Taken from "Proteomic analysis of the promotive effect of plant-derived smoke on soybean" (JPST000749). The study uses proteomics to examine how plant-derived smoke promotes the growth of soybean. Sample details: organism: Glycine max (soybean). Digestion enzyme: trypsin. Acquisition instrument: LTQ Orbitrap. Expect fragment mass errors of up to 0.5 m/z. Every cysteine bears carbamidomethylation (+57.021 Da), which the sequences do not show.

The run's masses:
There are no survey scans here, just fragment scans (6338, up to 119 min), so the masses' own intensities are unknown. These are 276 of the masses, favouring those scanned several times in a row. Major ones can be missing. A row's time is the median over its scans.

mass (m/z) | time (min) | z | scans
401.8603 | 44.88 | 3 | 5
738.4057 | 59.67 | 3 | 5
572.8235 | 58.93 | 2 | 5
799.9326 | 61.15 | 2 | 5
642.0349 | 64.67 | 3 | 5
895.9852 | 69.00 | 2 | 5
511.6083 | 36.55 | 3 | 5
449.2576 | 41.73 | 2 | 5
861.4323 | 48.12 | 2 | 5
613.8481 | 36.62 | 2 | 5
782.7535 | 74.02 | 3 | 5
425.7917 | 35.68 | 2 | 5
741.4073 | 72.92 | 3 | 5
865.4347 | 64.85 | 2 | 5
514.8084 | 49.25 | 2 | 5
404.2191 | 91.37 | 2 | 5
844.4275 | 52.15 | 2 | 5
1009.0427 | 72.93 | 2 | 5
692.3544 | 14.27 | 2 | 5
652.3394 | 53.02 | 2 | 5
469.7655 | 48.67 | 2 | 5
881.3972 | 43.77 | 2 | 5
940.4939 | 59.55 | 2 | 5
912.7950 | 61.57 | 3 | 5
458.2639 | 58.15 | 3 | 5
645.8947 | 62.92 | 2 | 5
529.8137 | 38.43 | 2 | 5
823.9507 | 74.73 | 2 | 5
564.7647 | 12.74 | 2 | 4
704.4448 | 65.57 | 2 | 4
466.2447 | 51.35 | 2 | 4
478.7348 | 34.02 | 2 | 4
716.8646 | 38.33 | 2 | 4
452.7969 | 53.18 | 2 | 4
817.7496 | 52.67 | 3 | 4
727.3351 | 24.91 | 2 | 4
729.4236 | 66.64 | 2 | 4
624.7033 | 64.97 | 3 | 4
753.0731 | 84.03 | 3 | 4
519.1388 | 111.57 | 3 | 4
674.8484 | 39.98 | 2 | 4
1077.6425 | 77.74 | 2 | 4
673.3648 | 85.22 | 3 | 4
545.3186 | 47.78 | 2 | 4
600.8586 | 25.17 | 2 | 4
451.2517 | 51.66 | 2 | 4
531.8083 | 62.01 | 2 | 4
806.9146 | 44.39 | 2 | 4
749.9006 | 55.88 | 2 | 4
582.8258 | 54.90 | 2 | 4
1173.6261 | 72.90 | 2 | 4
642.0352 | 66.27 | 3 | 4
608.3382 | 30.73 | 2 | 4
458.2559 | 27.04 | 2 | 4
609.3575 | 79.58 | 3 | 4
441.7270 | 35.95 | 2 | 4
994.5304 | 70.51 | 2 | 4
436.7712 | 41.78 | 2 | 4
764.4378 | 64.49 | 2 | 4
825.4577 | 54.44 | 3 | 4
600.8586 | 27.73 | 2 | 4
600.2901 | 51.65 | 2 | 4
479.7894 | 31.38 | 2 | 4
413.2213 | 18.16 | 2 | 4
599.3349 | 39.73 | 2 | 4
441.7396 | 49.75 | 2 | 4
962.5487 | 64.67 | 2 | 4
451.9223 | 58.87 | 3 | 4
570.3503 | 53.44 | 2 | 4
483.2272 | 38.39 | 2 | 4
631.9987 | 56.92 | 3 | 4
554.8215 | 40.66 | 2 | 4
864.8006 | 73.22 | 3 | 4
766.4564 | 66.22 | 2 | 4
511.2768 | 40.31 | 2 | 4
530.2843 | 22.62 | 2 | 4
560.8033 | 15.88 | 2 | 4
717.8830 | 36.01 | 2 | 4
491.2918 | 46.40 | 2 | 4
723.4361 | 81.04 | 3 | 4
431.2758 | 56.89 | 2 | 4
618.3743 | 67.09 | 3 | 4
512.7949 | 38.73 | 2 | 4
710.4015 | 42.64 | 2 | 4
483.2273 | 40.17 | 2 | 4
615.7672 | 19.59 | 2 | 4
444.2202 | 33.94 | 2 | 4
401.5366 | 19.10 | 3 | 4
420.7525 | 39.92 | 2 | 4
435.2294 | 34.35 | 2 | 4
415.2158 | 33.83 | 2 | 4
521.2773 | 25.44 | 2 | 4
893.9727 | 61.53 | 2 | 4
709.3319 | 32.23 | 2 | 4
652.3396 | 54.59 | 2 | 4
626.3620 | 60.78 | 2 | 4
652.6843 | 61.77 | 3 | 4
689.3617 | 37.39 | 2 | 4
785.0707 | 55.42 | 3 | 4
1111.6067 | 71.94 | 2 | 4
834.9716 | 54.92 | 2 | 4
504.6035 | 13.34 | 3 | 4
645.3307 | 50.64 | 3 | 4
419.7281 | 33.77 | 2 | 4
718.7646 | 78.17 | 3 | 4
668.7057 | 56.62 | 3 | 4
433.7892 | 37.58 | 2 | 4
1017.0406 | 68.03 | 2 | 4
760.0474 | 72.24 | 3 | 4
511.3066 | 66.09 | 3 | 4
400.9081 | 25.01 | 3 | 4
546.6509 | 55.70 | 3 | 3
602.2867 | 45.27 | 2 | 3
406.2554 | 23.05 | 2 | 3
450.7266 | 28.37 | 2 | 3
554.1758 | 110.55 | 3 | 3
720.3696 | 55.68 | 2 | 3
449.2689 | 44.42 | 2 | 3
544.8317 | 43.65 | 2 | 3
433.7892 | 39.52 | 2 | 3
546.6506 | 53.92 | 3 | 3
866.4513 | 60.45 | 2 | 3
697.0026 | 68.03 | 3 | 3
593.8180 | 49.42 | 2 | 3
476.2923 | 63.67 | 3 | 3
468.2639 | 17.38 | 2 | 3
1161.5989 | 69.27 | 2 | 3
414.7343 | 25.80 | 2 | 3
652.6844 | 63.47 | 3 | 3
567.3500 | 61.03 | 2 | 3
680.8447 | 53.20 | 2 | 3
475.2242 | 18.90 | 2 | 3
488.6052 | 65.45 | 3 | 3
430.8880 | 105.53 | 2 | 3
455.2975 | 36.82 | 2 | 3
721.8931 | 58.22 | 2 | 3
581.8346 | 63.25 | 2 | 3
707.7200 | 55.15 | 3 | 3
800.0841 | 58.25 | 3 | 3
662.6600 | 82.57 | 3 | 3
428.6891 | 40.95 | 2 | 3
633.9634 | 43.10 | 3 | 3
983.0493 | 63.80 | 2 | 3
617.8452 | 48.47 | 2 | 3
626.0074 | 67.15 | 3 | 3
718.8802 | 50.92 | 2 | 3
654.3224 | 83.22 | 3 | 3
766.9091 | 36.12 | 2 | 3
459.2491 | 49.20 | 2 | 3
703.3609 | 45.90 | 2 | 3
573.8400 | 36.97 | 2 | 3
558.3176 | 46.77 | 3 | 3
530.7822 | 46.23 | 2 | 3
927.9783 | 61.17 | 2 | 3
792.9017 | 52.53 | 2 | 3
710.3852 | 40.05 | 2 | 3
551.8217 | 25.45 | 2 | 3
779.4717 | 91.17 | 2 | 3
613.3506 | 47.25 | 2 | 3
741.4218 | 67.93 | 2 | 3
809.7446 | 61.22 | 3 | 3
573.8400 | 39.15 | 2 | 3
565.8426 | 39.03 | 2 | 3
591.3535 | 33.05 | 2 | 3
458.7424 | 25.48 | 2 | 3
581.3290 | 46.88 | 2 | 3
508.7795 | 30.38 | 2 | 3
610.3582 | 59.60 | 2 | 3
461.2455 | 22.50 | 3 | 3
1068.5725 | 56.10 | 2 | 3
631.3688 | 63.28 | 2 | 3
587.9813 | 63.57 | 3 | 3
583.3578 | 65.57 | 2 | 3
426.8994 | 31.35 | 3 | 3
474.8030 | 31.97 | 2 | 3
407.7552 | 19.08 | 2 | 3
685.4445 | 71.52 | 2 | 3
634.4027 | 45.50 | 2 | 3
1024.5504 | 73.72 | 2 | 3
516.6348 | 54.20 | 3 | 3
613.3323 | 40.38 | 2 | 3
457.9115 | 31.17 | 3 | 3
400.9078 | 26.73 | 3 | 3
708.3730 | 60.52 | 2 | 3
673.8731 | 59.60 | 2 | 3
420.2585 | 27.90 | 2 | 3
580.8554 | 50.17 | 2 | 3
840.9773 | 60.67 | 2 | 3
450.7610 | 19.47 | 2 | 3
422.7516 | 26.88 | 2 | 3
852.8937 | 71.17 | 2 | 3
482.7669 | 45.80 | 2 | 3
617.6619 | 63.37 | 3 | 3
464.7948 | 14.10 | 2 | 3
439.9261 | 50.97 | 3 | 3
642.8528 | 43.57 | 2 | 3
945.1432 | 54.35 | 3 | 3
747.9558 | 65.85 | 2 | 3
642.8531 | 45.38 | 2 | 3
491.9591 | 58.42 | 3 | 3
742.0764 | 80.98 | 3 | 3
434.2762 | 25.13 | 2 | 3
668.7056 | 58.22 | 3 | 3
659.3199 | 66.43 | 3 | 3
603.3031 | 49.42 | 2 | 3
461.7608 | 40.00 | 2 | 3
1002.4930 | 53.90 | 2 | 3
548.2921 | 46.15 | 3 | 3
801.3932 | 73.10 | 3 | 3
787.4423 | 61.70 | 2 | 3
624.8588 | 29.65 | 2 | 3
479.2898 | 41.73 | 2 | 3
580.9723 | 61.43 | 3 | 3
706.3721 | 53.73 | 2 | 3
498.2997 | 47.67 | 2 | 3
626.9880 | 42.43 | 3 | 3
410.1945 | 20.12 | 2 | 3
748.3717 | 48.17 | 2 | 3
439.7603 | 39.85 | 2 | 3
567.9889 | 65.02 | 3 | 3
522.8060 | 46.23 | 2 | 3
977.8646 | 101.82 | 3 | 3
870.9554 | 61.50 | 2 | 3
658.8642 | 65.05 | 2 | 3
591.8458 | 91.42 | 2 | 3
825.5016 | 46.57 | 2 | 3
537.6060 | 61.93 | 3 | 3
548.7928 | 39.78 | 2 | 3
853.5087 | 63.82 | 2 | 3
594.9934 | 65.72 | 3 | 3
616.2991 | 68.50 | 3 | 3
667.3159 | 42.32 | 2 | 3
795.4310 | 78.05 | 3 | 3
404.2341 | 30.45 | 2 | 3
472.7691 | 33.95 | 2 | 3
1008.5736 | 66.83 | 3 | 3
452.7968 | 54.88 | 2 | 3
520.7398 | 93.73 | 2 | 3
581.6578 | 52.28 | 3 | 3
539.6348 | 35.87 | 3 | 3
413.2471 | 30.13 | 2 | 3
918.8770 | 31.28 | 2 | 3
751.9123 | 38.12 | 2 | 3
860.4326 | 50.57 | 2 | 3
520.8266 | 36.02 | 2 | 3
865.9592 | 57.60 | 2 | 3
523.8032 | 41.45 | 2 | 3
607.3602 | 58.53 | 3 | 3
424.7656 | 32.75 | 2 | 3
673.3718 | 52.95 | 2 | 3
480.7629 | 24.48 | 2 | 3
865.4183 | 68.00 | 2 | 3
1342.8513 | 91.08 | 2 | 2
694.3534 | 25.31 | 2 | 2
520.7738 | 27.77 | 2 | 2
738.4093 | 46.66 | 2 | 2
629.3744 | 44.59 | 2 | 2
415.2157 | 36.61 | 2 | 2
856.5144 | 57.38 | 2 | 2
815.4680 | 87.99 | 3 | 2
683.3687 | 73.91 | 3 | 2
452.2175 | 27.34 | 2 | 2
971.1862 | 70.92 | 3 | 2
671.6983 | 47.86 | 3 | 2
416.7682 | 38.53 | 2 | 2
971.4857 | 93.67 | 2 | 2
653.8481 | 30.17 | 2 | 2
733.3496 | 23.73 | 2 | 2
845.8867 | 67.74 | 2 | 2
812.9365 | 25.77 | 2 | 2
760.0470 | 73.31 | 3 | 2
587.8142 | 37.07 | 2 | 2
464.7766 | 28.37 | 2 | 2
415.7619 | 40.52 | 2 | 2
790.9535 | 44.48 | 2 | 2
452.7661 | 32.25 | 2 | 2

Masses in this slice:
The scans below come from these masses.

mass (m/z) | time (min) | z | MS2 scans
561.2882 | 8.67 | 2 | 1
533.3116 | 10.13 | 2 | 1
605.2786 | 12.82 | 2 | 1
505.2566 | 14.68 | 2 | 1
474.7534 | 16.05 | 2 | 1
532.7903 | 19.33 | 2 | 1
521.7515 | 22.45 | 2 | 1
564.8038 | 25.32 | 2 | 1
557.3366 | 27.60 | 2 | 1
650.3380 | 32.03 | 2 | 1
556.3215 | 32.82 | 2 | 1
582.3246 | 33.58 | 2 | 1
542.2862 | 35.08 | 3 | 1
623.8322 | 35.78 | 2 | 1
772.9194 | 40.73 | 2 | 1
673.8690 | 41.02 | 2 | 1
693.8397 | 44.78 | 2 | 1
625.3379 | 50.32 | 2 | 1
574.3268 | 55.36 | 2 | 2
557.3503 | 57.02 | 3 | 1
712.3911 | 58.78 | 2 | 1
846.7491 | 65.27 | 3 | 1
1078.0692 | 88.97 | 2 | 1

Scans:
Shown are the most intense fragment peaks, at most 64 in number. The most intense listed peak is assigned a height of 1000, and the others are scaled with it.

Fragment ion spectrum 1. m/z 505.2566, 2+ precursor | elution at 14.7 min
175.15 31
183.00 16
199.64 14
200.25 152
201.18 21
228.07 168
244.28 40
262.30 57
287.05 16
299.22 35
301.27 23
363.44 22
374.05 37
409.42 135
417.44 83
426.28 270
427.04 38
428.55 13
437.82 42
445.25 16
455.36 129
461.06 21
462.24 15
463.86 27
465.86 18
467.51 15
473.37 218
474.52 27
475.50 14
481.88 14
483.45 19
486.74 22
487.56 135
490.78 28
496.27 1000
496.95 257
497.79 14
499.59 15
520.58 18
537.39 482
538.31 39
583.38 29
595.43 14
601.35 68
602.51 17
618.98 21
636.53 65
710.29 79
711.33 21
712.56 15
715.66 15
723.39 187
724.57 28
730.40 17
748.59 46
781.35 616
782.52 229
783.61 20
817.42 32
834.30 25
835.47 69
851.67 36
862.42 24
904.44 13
Candidate peptides: {"GTQSVQFSR": 0.99}
Labelled peaks: [(175.15, "y1"), (244.28, "y2-H2O"), (262.30, "y2"), (409.42, "y3"), (417.44, "y7-H2O 2+"), (426.28, "y7 2+"), (455.36, "b5-H2O"), (473.37, "b5"), (474.52, "b5 isotope"), (496.27, "precursor-H2O 2+"), (537.39, "y4"), (538.31, "y4 isotope"), (583.38, "b6-H2O"), (601.35, "b6"), (602.51, "b6 isotope"), (636.53, "y5"), (723.39, "y6"), (724.57, "y6 isotope"), (748.59, "b7"), (817.42, "b8-H2O"), (835.47, "b8"), (851.67, "y7")]

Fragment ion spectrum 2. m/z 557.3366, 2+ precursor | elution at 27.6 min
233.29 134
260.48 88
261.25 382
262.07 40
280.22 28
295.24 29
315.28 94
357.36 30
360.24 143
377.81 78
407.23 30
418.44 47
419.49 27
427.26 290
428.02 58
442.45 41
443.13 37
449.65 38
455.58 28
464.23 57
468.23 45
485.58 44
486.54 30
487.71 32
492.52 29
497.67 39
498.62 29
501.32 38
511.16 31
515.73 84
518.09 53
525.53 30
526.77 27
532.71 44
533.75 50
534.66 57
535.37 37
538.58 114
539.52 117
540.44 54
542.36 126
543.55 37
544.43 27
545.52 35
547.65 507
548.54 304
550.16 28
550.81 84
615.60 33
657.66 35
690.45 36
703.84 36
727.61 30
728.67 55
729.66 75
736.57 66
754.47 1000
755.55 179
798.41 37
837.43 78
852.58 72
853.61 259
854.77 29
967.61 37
Candidate peptides: {"IFVPDGKPLK": 0.99}
Labelled peaks: [(233.29, "a2"), (261.25, "b2"), (357.36, "y3"), (360.24, "b3"), (377.81, "y7 2+"), (427.26, "y8 2+"), (542.36, "y5"), (543.55, "y5 isotope"), (736.57, "y7-H2O"), (754.47, "y7"), (755.55, "y7 isotope"), (837.43, "b8-NH3"), (853.61, "y8"), (854.77, "y8 isotope"), (967.61, "b9")]

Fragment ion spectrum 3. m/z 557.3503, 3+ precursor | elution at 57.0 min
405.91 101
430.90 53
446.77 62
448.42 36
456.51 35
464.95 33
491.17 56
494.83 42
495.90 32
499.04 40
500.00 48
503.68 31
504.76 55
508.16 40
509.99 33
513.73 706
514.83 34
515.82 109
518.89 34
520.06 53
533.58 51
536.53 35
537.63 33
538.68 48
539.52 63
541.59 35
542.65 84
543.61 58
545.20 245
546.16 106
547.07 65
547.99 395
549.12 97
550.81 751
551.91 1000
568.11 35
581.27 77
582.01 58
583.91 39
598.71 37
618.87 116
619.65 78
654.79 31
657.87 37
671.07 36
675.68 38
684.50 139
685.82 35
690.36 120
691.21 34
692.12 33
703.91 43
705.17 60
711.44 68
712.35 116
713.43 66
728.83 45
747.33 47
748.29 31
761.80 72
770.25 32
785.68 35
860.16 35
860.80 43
Candidate peptides: not identified

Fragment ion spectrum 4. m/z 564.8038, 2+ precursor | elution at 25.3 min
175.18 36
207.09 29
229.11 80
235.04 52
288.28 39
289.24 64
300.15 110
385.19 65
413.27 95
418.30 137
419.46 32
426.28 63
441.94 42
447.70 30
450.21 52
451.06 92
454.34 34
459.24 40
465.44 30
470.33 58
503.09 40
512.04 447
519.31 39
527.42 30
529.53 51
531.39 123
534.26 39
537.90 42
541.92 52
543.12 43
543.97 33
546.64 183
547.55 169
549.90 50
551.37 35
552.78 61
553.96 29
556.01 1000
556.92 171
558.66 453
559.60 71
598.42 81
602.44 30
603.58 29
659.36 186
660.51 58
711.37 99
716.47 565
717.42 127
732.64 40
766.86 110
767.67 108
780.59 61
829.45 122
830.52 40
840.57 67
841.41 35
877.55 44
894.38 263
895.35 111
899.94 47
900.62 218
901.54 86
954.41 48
Candidate peptides: {"VEALGGALENR": 0.99}
Labelled peaks: [(175.18, "y1"), (229.11, "b2"), (289.24, "y2"), (300.15, "b3"), (385.19, "a4"), (413.27, "b4"), (418.30, "y3"), (419.46, "y3 isotope"), (451.06, "y9 2+"), (470.33, "b5"), (527.42, "b6"), (531.39, "y4"), (556.01, "precursor-H2O 2+"), (598.42, "b7"), (602.44, "y5"), (659.36, "y6"), (660.51, "y6 isotope"), (711.37, "b8"), (716.47, "y7"), (717.42, "y7 isotope"), (829.45, "y8"), (830.52, "y8 isotope"), (840.57, "b9"), (841.41, "b9 isotope"), (900.62, "y9"), (901.54, "y9 isotope"), (954.41, "b10")]

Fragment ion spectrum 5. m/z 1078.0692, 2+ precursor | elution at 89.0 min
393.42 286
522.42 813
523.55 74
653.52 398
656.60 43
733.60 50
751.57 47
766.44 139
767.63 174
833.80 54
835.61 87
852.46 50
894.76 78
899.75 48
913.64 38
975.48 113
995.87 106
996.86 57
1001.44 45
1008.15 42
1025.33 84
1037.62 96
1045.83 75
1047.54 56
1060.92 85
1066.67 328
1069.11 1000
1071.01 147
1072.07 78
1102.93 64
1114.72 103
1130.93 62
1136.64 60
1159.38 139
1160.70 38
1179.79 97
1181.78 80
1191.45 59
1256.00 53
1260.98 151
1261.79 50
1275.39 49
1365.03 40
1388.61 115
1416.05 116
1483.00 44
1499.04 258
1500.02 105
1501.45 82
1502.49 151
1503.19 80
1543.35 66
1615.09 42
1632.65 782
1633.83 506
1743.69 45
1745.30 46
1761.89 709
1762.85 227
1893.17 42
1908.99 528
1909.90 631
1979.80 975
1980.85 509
Candidate peptides: {"LNYTEAVALIATQIMEFAR at M+1": 0.99}
Labelled peaks: [(393.42, "y3"), (522.42, "y4"), (523.55, "y4 isotope"), (653.52, "y5"), (766.44, "y6"), (767.63, "y14 2+"), (975.48, "b9"), (1066.67, "y9"), (1159.38, "b11"), (1179.79, "y10"), (1260.98, "b12"), (1261.79, "b12 isotope"), (1388.61, "b13"), (1632.65, "b15"), (1633.83, "b15 isotope"), (1761.89, "b16"), (1762.85, "b16 isotope"), (1908.99, "b17"), (1909.90, "b17 isotope"), (1979.80, "b18"), (1980.85, "b18 isotope")]

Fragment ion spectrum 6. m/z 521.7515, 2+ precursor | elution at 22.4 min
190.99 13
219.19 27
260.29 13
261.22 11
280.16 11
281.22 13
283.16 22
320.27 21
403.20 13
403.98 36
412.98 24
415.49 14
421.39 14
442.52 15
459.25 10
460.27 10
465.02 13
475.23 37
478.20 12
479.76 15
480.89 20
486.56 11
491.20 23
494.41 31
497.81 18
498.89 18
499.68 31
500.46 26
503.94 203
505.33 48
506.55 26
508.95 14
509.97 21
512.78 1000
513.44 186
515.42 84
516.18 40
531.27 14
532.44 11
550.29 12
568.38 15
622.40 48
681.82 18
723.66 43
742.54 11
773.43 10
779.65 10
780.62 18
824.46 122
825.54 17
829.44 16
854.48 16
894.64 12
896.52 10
Candidate peptides: {"FATTFNADR": 0.98}
Labelled peaks: [(219.19, "b2"), (320.27, "b3"), (412.98, "y7 2+"), (475.23, "y4"), (512.78, "precursor-H2O 2+"), (622.40, "y5"), (824.46, "y7"), (825.54, "y7 isotope")]

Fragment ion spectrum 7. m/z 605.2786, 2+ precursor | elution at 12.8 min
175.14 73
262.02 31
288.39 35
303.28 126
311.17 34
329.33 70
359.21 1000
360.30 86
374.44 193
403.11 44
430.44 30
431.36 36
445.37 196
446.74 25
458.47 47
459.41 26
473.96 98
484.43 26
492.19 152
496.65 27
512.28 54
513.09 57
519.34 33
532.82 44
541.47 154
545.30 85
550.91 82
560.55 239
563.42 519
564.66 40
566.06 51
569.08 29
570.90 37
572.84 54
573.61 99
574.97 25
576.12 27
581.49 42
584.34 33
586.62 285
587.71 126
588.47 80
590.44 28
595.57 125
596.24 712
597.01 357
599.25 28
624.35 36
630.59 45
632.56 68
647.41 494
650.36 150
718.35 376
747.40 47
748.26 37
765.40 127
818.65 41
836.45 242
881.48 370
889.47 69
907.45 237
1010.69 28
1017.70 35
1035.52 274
Candidate peptides: {"GAAEYASDAAQR": 0.99}
Labelled peaks: [(175.14, "y1"), (303.28, "y2"), (311.17, "b4-H2O"), (329.33, "b4"), (374.44, "y3"), (445.37, "y4"), (492.19, "b5"), (541.47, "y10 2+"), (545.30, "b6-H2O"), (560.55, "y5"), (563.42, "b6"), (596.24, "precursor-H2O 2+"), (647.41, "y6"), (650.36, "b7"), (718.35, "y7"), (747.40, "b8-H2O"), (765.40, "b8"), (836.45, "b9"), (881.48, "y8"), (889.47, "b10-H2O"), (907.45, "b10"), (1035.52, "b11")]

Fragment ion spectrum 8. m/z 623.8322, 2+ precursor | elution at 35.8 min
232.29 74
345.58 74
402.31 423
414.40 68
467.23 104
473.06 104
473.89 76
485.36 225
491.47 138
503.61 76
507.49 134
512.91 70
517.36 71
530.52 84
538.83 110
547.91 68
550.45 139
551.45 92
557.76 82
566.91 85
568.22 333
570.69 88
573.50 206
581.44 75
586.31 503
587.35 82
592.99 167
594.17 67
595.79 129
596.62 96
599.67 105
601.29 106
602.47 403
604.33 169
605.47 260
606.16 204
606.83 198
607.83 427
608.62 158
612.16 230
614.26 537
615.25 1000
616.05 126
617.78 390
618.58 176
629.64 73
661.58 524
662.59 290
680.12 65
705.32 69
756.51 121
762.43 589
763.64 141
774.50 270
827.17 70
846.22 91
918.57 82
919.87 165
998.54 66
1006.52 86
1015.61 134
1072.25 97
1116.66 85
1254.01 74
Candidate peptides: {"GLASGVTGMAGLGR": 0.99}
Labelled peaks: [(232.29, "y2"), (402.31, "y4"), (467.23, "b6-H2O"), (485.36, "b6"), (503.61, "y11 2+"), (538.83, "y12 2+"), (568.22, "b7-H2O"), (586.31, "b7 or y6-H2O"), (604.33, "y6"), (615.25, "precursor-H2O 2+"), (661.58, "y7"), (662.59, "y7 isotope"), (756.51, "b9-H2O"), (762.43, "y8"), (774.50, "b9"), (918.57, "y10"), (998.54, "b12-NH3"), (1015.61, "b12")]

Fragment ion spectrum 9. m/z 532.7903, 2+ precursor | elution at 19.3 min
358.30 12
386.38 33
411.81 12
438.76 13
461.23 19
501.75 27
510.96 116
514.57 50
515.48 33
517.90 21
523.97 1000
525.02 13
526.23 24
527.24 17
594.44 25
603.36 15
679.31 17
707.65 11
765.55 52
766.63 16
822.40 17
Candidate peptides: {"ELDLAHPAAK": 0.45, "EIDLAHPAAK": 0.15, "ELDIAHPAAK": 0.15, "EIDIAHPAAK": 0.15}
I/L variants: identical fragment masses.
Labelled peaks under the best match: [(386.38, "y4"), (523.97, "precursor-H2O 2+"), (594.44, "y6")]

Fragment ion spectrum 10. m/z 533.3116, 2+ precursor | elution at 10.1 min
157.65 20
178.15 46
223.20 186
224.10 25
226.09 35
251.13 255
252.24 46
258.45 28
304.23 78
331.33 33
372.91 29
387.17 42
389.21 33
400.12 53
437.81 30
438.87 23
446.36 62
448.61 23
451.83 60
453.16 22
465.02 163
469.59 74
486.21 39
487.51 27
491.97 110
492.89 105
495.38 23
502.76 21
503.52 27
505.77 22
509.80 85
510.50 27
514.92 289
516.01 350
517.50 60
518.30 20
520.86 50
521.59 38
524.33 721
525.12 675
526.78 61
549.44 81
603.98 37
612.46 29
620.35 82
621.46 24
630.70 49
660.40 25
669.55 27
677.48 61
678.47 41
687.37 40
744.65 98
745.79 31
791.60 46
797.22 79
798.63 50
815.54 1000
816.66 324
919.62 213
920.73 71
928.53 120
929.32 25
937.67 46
Candidate peptides: {"HIANIAGNKK": 0.75, "HIANLAGNKK": 0.25}
I/L variants: identical fragment masses.
Labelled peaks under the best match: [(223.20, "a2"), (251.13, "b2"), (304.23, "b3-H2O"), (389.21, "y3"), (446.36, "y4"), (465.02, "y9 2+"), (517.50, "y5"), (518.30, "y5 isotope"), (524.33, "precursor-H2O 2+"), (549.44, "b5"), (620.35, "b6"), (621.46, "b6 isotope"), (660.40, "b7-NH3"), (677.48, "b7"), (744.65, "y7"), (745.79, "y7 isotope"), (791.60, "b8"), (798.63, "y8-NH3"), (815.54, "y8"), (816.66, "y8 isotope"), (919.62, "b9"), (920.73, "b9 isotope"), (928.53, "y9")]

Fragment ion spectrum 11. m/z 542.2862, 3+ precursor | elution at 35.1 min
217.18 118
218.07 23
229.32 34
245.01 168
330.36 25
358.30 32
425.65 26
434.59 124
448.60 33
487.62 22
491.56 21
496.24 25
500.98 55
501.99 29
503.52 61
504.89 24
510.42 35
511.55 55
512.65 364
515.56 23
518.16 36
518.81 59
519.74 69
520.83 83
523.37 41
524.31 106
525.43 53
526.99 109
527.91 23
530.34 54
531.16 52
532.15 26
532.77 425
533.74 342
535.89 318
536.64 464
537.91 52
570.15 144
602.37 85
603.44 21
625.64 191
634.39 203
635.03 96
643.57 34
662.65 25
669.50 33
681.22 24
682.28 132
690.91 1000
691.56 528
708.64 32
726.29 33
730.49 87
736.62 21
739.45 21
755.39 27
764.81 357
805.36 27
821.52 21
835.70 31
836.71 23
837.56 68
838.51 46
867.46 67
Candidate peptides: {"PFIEDGVHSQNLIR": 0.99}
Labelled peaks: [(217.18, "a2"), (245.01, "b2"), (358.30, "b3"), (434.59, "y7 2+"), (512.65, "y9 2+"), (536.64, "precursor-H2O 3+"), (570.15, "y10 2+"), (602.37, "b5"), (603.44, "b5 isotope"), (634.39, "y11 2+"), (682.28, "y12-H2O 2+ or y12-NH3 2+"), (690.91, "y12 2+"), (730.49, "y6"), (764.81, "y13 2+"), (867.46, "y7")]

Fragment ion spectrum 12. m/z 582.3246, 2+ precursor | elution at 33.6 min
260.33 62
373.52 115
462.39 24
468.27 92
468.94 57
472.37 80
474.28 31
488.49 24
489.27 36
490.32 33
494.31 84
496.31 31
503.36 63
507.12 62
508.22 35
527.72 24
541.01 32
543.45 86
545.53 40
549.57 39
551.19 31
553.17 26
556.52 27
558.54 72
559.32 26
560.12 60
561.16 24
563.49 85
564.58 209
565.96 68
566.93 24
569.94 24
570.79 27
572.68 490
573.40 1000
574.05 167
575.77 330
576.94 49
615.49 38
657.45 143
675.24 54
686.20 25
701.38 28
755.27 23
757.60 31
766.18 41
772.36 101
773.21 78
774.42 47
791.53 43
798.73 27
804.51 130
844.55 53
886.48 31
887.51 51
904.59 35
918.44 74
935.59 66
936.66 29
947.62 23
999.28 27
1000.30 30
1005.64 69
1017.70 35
Candidate peptides: {"TGSNFNAVILK": 0.99}
Labelled peaks: [(260.33, "y2"), (472.37, "y4"), (489.27, "b5-H2O"), (494.31, "y9-H2O 2+"), (543.45, "y5"), (573.40, "precursor-H2O 2+"), (657.45, "y6"), (675.24, "b7-NH3"), (791.53, "b8"), (804.51, "y7"), (886.48, "b9-H2O"), (887.51, "b9-NH3"), (904.59, "b9"), (1005.64, "y9"), (1017.70, "b10")]

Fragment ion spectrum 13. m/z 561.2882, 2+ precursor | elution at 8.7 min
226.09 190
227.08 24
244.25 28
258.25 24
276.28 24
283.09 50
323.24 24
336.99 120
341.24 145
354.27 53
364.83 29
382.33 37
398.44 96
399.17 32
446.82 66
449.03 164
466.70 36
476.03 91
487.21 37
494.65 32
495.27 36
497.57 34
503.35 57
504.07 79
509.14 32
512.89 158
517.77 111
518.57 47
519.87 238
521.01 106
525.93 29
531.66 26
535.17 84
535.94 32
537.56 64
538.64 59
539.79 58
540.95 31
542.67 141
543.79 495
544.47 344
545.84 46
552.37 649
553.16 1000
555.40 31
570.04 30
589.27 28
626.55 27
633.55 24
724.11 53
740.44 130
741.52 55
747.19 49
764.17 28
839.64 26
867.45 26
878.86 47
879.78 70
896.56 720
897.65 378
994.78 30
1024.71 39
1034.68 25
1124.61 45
Candidate peptides: {"PQGVNNNGPPK": 0.99}
Labelled peaks: [(226.09, "b2"), (244.25, "y2"), (323.24, "y3-H2O"), (341.24, "y3"), (354.27, "a4"), (382.33, "b4"), (398.44, "y4"), (449.03, "y9 2+"), (495.27, "y5-NH3"), (512.89, "y10 2+"), (552.37, "precursor-H2O 2+"), (553.16, "precursor-NH3 2+"), (740.44, "y7"), (741.52, "y7 isotope"), (839.64, "y8"), (896.56, "y9"), (897.65, "y9 isotope"), (1024.71, "y10")]

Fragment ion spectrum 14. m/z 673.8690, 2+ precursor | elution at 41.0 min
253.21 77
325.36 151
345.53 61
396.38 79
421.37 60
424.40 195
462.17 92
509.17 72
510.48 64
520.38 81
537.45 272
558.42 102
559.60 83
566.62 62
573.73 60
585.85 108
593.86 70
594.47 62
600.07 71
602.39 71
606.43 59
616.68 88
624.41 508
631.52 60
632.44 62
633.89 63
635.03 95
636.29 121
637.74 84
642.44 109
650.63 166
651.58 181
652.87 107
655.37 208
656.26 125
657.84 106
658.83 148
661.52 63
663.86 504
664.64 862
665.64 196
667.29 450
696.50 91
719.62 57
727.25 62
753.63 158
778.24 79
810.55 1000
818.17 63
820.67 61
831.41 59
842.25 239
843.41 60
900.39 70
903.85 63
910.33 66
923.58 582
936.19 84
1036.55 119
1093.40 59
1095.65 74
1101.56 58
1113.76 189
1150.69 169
Candidate peptides: {"VPNLIGGTFVDSK": 0.80, "VPNLIGGSFLDSK": 0.10}
More than one peptide fits the precursor and some of the fragments.
Labelled peaks under the best match: [(396.38, "a4"), (424.40, "b4"), (520.38, "b5-NH3"), (537.45, "b5"), (594.47, "b6"), (624.41, "y12 2+"), (651.58, "b7"), (664.64, "precursor-H2O 2+"), (696.50, "y6"), (753.63, "y7"), (810.55, "y8"), (923.58, "y9"), (1095.65, "b11-H2O"), (1113.76, "b11"), (1150.69, "y11")]

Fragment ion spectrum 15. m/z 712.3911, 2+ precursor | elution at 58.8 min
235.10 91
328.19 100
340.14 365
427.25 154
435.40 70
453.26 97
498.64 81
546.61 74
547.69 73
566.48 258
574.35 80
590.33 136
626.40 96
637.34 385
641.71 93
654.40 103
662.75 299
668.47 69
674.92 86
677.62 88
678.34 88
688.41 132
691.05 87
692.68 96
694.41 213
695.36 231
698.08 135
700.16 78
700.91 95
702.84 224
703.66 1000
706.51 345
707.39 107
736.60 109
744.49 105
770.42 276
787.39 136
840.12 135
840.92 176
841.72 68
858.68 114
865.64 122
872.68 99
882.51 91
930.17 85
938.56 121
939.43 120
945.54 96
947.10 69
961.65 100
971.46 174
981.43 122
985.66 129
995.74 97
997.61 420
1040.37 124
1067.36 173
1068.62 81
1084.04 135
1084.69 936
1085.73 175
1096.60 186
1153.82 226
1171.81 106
Candidate peptides: {"VPMVFNVAILSPH": 0.99}
Labelled peaks: [(235.10, "y2-H2O"), (328.19, "b3"), (340.14, "y3"), (427.25, "b4"), (435.40, "y4-H2O"), (453.26, "y4"), (566.48, "y5"), (574.35, "b5"), (637.34, "y6"), (688.41, "b6"), (703.66, "precursor-H2O 2+"), (770.42, "b7-NH3"), (787.39, "b7"), (971.46, "b9"), (997.61, "y9"), (1084.69, "b10"), (1085.73, "b10 isotope"), (1096.60, "y10")]

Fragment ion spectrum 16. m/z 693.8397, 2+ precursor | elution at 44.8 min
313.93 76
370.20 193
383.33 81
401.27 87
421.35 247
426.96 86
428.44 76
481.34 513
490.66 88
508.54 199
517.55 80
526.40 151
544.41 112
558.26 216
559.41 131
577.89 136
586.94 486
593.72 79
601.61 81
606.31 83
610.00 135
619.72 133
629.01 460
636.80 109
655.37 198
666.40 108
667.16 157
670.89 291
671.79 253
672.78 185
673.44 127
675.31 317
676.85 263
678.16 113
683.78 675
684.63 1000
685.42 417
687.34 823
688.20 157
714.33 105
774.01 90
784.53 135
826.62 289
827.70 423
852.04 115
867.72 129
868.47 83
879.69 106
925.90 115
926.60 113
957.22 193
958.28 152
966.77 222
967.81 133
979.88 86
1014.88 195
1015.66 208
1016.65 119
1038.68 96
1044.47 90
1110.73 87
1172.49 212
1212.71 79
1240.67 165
Candidate peptides: {"TLQFLEFSNCK": 0.99}
Labelled peaks: [(421.35, "y3"), (508.54, "y4"), (586.94, "y9 2+"), (655.37, "y5"), (684.63, "precursor-H2O 2+"), (784.53, "y6"), (879.69, "b7"), (966.77, "b8"), (967.81, "b8 isotope"), (1044.47, "y8"), (1172.49, "y9"), (1212.71, "a10"), (1240.67, "b10")]

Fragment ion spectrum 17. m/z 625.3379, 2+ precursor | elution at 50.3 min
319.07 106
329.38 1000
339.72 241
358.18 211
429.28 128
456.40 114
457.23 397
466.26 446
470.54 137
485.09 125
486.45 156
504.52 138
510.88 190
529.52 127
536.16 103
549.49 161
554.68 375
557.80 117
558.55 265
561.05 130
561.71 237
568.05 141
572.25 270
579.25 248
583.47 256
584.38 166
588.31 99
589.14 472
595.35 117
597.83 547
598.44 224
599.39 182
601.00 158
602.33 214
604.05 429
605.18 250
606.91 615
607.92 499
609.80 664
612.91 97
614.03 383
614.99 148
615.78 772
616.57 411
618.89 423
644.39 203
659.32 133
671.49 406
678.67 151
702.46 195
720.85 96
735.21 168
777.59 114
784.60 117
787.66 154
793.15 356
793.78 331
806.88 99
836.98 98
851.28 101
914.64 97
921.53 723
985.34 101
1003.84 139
Candidate peptides: {"[Gln->pyro-Glu]-QFVVDVLHPGR": 0.98}
Labelled peaks: [(329.38, "y3"), (339.72, "y6 2+"), (358.18, "b3"), (429.28, "a4"), (457.23, "b4"), (466.26, "y4"), (572.25, "b5"), (579.25, "y5"), (671.49, "b6"), (784.60, "b7"), (793.15, "y7"), (921.53, "b8")]

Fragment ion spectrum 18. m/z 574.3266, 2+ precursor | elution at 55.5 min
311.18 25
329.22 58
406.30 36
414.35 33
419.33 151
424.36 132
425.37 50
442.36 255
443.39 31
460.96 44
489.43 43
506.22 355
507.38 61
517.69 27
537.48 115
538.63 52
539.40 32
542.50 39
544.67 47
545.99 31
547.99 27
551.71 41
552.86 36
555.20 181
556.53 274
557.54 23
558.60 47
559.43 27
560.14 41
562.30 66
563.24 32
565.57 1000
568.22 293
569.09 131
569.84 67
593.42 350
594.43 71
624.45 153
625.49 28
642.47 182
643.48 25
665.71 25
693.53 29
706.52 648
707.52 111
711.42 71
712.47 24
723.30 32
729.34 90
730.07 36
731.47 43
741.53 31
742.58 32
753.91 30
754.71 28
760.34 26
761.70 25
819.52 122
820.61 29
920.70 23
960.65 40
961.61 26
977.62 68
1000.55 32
Candidate peptides: {"GIGTIISSPFR": 0.99}
Labelled peaks: [(311.18, "b4-H2O"), (329.22, "b4"), (414.35, "a5"), (419.33, "y3"), (424.36, "b5-H2O"), (425.37, "b5-H2O isotope"), (442.36, "b5"), (443.39, "b5 isotope"), (506.22, "y4"), (507.38, "y4 isotope"), (565.57, "precursor-H2O 2+"), (593.42, "y5"), (594.43, "y5 isotope"), (624.45, "b7-H2O"), (625.49, "b7-H2O isotope"), (642.47, "b7"), (643.48, "b7 isotope"), (706.52, "y6"), (707.52, "y6 isotope"), (711.42, "b8-H2O"), (712.47, "b8-H2O isotope"), (819.52, "y7"), (820.61, "y7 isotope"), (960.65, "y9-NH3"), (961.61, "y9-NH3 isotope"), (977.62, "y9")]

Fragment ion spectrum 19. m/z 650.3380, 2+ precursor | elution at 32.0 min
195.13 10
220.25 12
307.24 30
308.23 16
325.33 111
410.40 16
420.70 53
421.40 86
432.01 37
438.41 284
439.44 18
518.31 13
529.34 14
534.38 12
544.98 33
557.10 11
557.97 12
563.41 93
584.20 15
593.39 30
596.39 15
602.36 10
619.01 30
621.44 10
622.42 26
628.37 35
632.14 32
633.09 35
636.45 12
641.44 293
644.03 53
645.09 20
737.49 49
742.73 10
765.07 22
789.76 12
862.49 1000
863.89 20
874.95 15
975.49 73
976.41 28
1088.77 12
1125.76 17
Candidate peptides: {"NPLLPSDPYQR": 0.65, "NPILPSDPYQR": 0.30}
I/L variants: identical fragment masses.
Labelled peaks under the best match: [(195.13, "b2-NH3"), (307.24, "b3-H2O"), (325.33, "b3"), (421.40, "b4-NH3"), (432.01, "y7 2+"), (438.41, "b4"), (439.44, "b4 isotope"), (544.98, "y9 2+"), (563.41, "y4"), (593.39, "y10 2+"), (622.42, "b6"), (641.44, "precursor-H2O 2+"), (737.49, "b7"), (862.49, "y7"), (975.49, "y8"), (976.41, "y8 isotope")]

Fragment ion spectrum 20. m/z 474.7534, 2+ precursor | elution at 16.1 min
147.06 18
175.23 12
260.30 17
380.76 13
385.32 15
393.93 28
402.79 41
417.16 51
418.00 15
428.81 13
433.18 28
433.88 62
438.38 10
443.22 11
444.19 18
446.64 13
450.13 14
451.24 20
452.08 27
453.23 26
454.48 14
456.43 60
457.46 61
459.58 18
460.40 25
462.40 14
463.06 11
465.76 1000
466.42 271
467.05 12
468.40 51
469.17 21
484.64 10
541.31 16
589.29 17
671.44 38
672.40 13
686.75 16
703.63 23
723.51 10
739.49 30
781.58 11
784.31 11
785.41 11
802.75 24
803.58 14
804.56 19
Candidate peptides: {"SGTNESILK": 0.99}
Labelled peaks: [(393.93, "y7-H2O 2+"), (402.79, "y7 2+"), (460.40, "y4"), (465.76, "precursor-H2O 2+"), (671.44, "b7-H2O"), (703.63, "y6")]

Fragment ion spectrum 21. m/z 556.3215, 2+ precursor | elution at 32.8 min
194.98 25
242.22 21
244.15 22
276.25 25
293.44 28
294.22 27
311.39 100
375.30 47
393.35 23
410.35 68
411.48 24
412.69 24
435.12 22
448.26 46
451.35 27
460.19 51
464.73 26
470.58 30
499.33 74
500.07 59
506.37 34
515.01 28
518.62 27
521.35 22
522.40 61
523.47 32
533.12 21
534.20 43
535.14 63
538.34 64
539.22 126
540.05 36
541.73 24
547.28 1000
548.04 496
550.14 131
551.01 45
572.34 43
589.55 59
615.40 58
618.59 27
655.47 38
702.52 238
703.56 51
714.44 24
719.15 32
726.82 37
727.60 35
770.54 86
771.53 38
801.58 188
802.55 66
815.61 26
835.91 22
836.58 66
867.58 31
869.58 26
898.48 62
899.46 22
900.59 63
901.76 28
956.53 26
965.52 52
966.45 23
Candidate peptides: {"NPVVIEIAEK": 0.99}
Labelled peaks: [(276.25, "y2"), (311.39, "b3"), (393.35, "b4-NH3"), (410.35, "b4"), (411.48, "b4 isotope"), (506.37, "b5-NH3"), (523.47, "b5"), (547.28, "precursor-H2O 2+"), (702.52, "y6"), (703.56, "y6 isotope"), (801.58, "y7"), (802.55, "y7 isotope"), (836.58, "b8"), (900.59, "y8"), (901.76, "y8 isotope")]

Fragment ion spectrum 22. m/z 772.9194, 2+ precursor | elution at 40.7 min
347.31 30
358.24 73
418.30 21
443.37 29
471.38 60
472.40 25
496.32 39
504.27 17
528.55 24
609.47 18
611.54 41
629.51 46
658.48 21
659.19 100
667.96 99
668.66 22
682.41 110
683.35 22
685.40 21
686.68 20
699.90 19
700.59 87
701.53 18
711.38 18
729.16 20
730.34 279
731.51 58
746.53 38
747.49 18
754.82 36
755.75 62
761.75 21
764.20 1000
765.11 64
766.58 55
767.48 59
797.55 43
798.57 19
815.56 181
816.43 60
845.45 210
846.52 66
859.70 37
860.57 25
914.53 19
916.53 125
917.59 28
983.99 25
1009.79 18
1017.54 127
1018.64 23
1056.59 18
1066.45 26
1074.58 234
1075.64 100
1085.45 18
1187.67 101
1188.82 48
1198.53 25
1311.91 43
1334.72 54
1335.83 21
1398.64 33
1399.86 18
Candidate peptides: {"PIFLGTADPNTALSK": 0.99}
Labelled peaks: [(347.31, "y3"), (358.24, "b3"), (418.30, "y4"), (443.37, "a4"), (471.38, "b4"), (472.40, "b4 isotope"), (611.54, "b6-H2O"), (629.51, "b6"), (667.96, "y13 2+"), (682.41, "b7-H2O"), (683.35, "b7-H2O isotope"), (700.59, "b7"), (701.53, "b7 isotope"), (730.34, "y7"), (731.51, "y7 isotope"), (764.20, "precursor-H2O 2+"), (797.55, "b8-H2O"), (798.57, "b8-H2O isotope"), (815.56, "b8"), (816.43, "b8 isotope"), (845.45, "y8"), (846.52, "y8 isotope"), (916.53, "y9"), (917.59, "y9 isotope"), (1017.54, "y10"), (1018.64, "y10 isotope"), (1056.59, "y11-H2O"), (1074.58, "y11"), (1075.64, "y11 isotope"), (1187.67, "y12"), (1188.82, "y12 isotope"), (1198.53, "b12"), (1334.72, "y13"), (1335.83, "y13 isotope"), (1398.64, "b14")]

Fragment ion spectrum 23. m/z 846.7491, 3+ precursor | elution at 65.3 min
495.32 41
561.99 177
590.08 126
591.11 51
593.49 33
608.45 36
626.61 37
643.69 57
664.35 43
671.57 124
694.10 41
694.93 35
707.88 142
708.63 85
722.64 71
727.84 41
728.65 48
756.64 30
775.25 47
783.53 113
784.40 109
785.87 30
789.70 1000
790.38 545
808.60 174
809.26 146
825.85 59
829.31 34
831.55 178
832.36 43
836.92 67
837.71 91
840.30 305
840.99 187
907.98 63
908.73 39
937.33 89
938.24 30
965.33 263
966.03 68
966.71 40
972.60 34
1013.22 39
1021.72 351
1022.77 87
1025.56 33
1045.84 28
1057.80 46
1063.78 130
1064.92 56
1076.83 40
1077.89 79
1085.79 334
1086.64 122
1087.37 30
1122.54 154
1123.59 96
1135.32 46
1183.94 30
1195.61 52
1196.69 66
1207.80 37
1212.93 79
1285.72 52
Candidate peptides: {"YGPAKM[Oxidation]PYTLLYPSSEEGLTFR at M+2": 0.35}
Labelled peaks: [(561.99, "y10 2+"), (593.49, "y5"), (664.35, "b6"), (707.88, "b12 2+"), (840.30, "precursor-H2O 3+"), (907.98, "b16 2+"), (937.33, "y16 2+"), (972.60, "b17 2+"), (1122.54, "y10"), (1123.59, "y10 isotope"), (1285.72, "y11")]

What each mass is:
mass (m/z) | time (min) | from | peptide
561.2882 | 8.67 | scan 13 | PQGVNNNGPPK
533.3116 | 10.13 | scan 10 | HIANIAGNKK (I or L uncertain)
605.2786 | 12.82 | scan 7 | GAAEYASDAAQR
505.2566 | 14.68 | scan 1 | GTQSVQFSR
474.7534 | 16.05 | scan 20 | SGTNESILK
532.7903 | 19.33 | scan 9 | ELDLAHPAAK (I or L uncertain)
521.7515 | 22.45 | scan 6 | FATTFNADR
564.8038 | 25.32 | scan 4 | VEALGGALENR
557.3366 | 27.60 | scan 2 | IFVPDGKPLK
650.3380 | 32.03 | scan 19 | NPLLPSDPYQR (I or L uncertain)
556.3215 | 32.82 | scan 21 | NPVVIEIAEK
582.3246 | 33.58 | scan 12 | TGSNFNAVILK
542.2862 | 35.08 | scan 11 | PFIEDGVHSQNLIR
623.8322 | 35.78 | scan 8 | GLASGVTGMAGLGR
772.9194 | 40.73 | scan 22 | PIFLGTADPNTALSK
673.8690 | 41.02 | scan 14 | VPNLIGGTFVDSK (uncertain)
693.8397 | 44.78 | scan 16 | TLQFLEFSNCK
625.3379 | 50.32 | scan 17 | [Gln->pyro-Glu]-QFVVDVLHPGR
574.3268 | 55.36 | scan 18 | GIGTIISSPFR
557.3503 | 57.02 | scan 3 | unknown
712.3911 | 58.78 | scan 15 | VPMVFNVAILSPH
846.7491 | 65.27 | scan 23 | YGPAKM[Oxidation]PYTLLYPSSEEGLTFR at M+2 (only a guess)
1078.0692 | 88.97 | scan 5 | LNYTEAVALIATQIMEFAR at M+1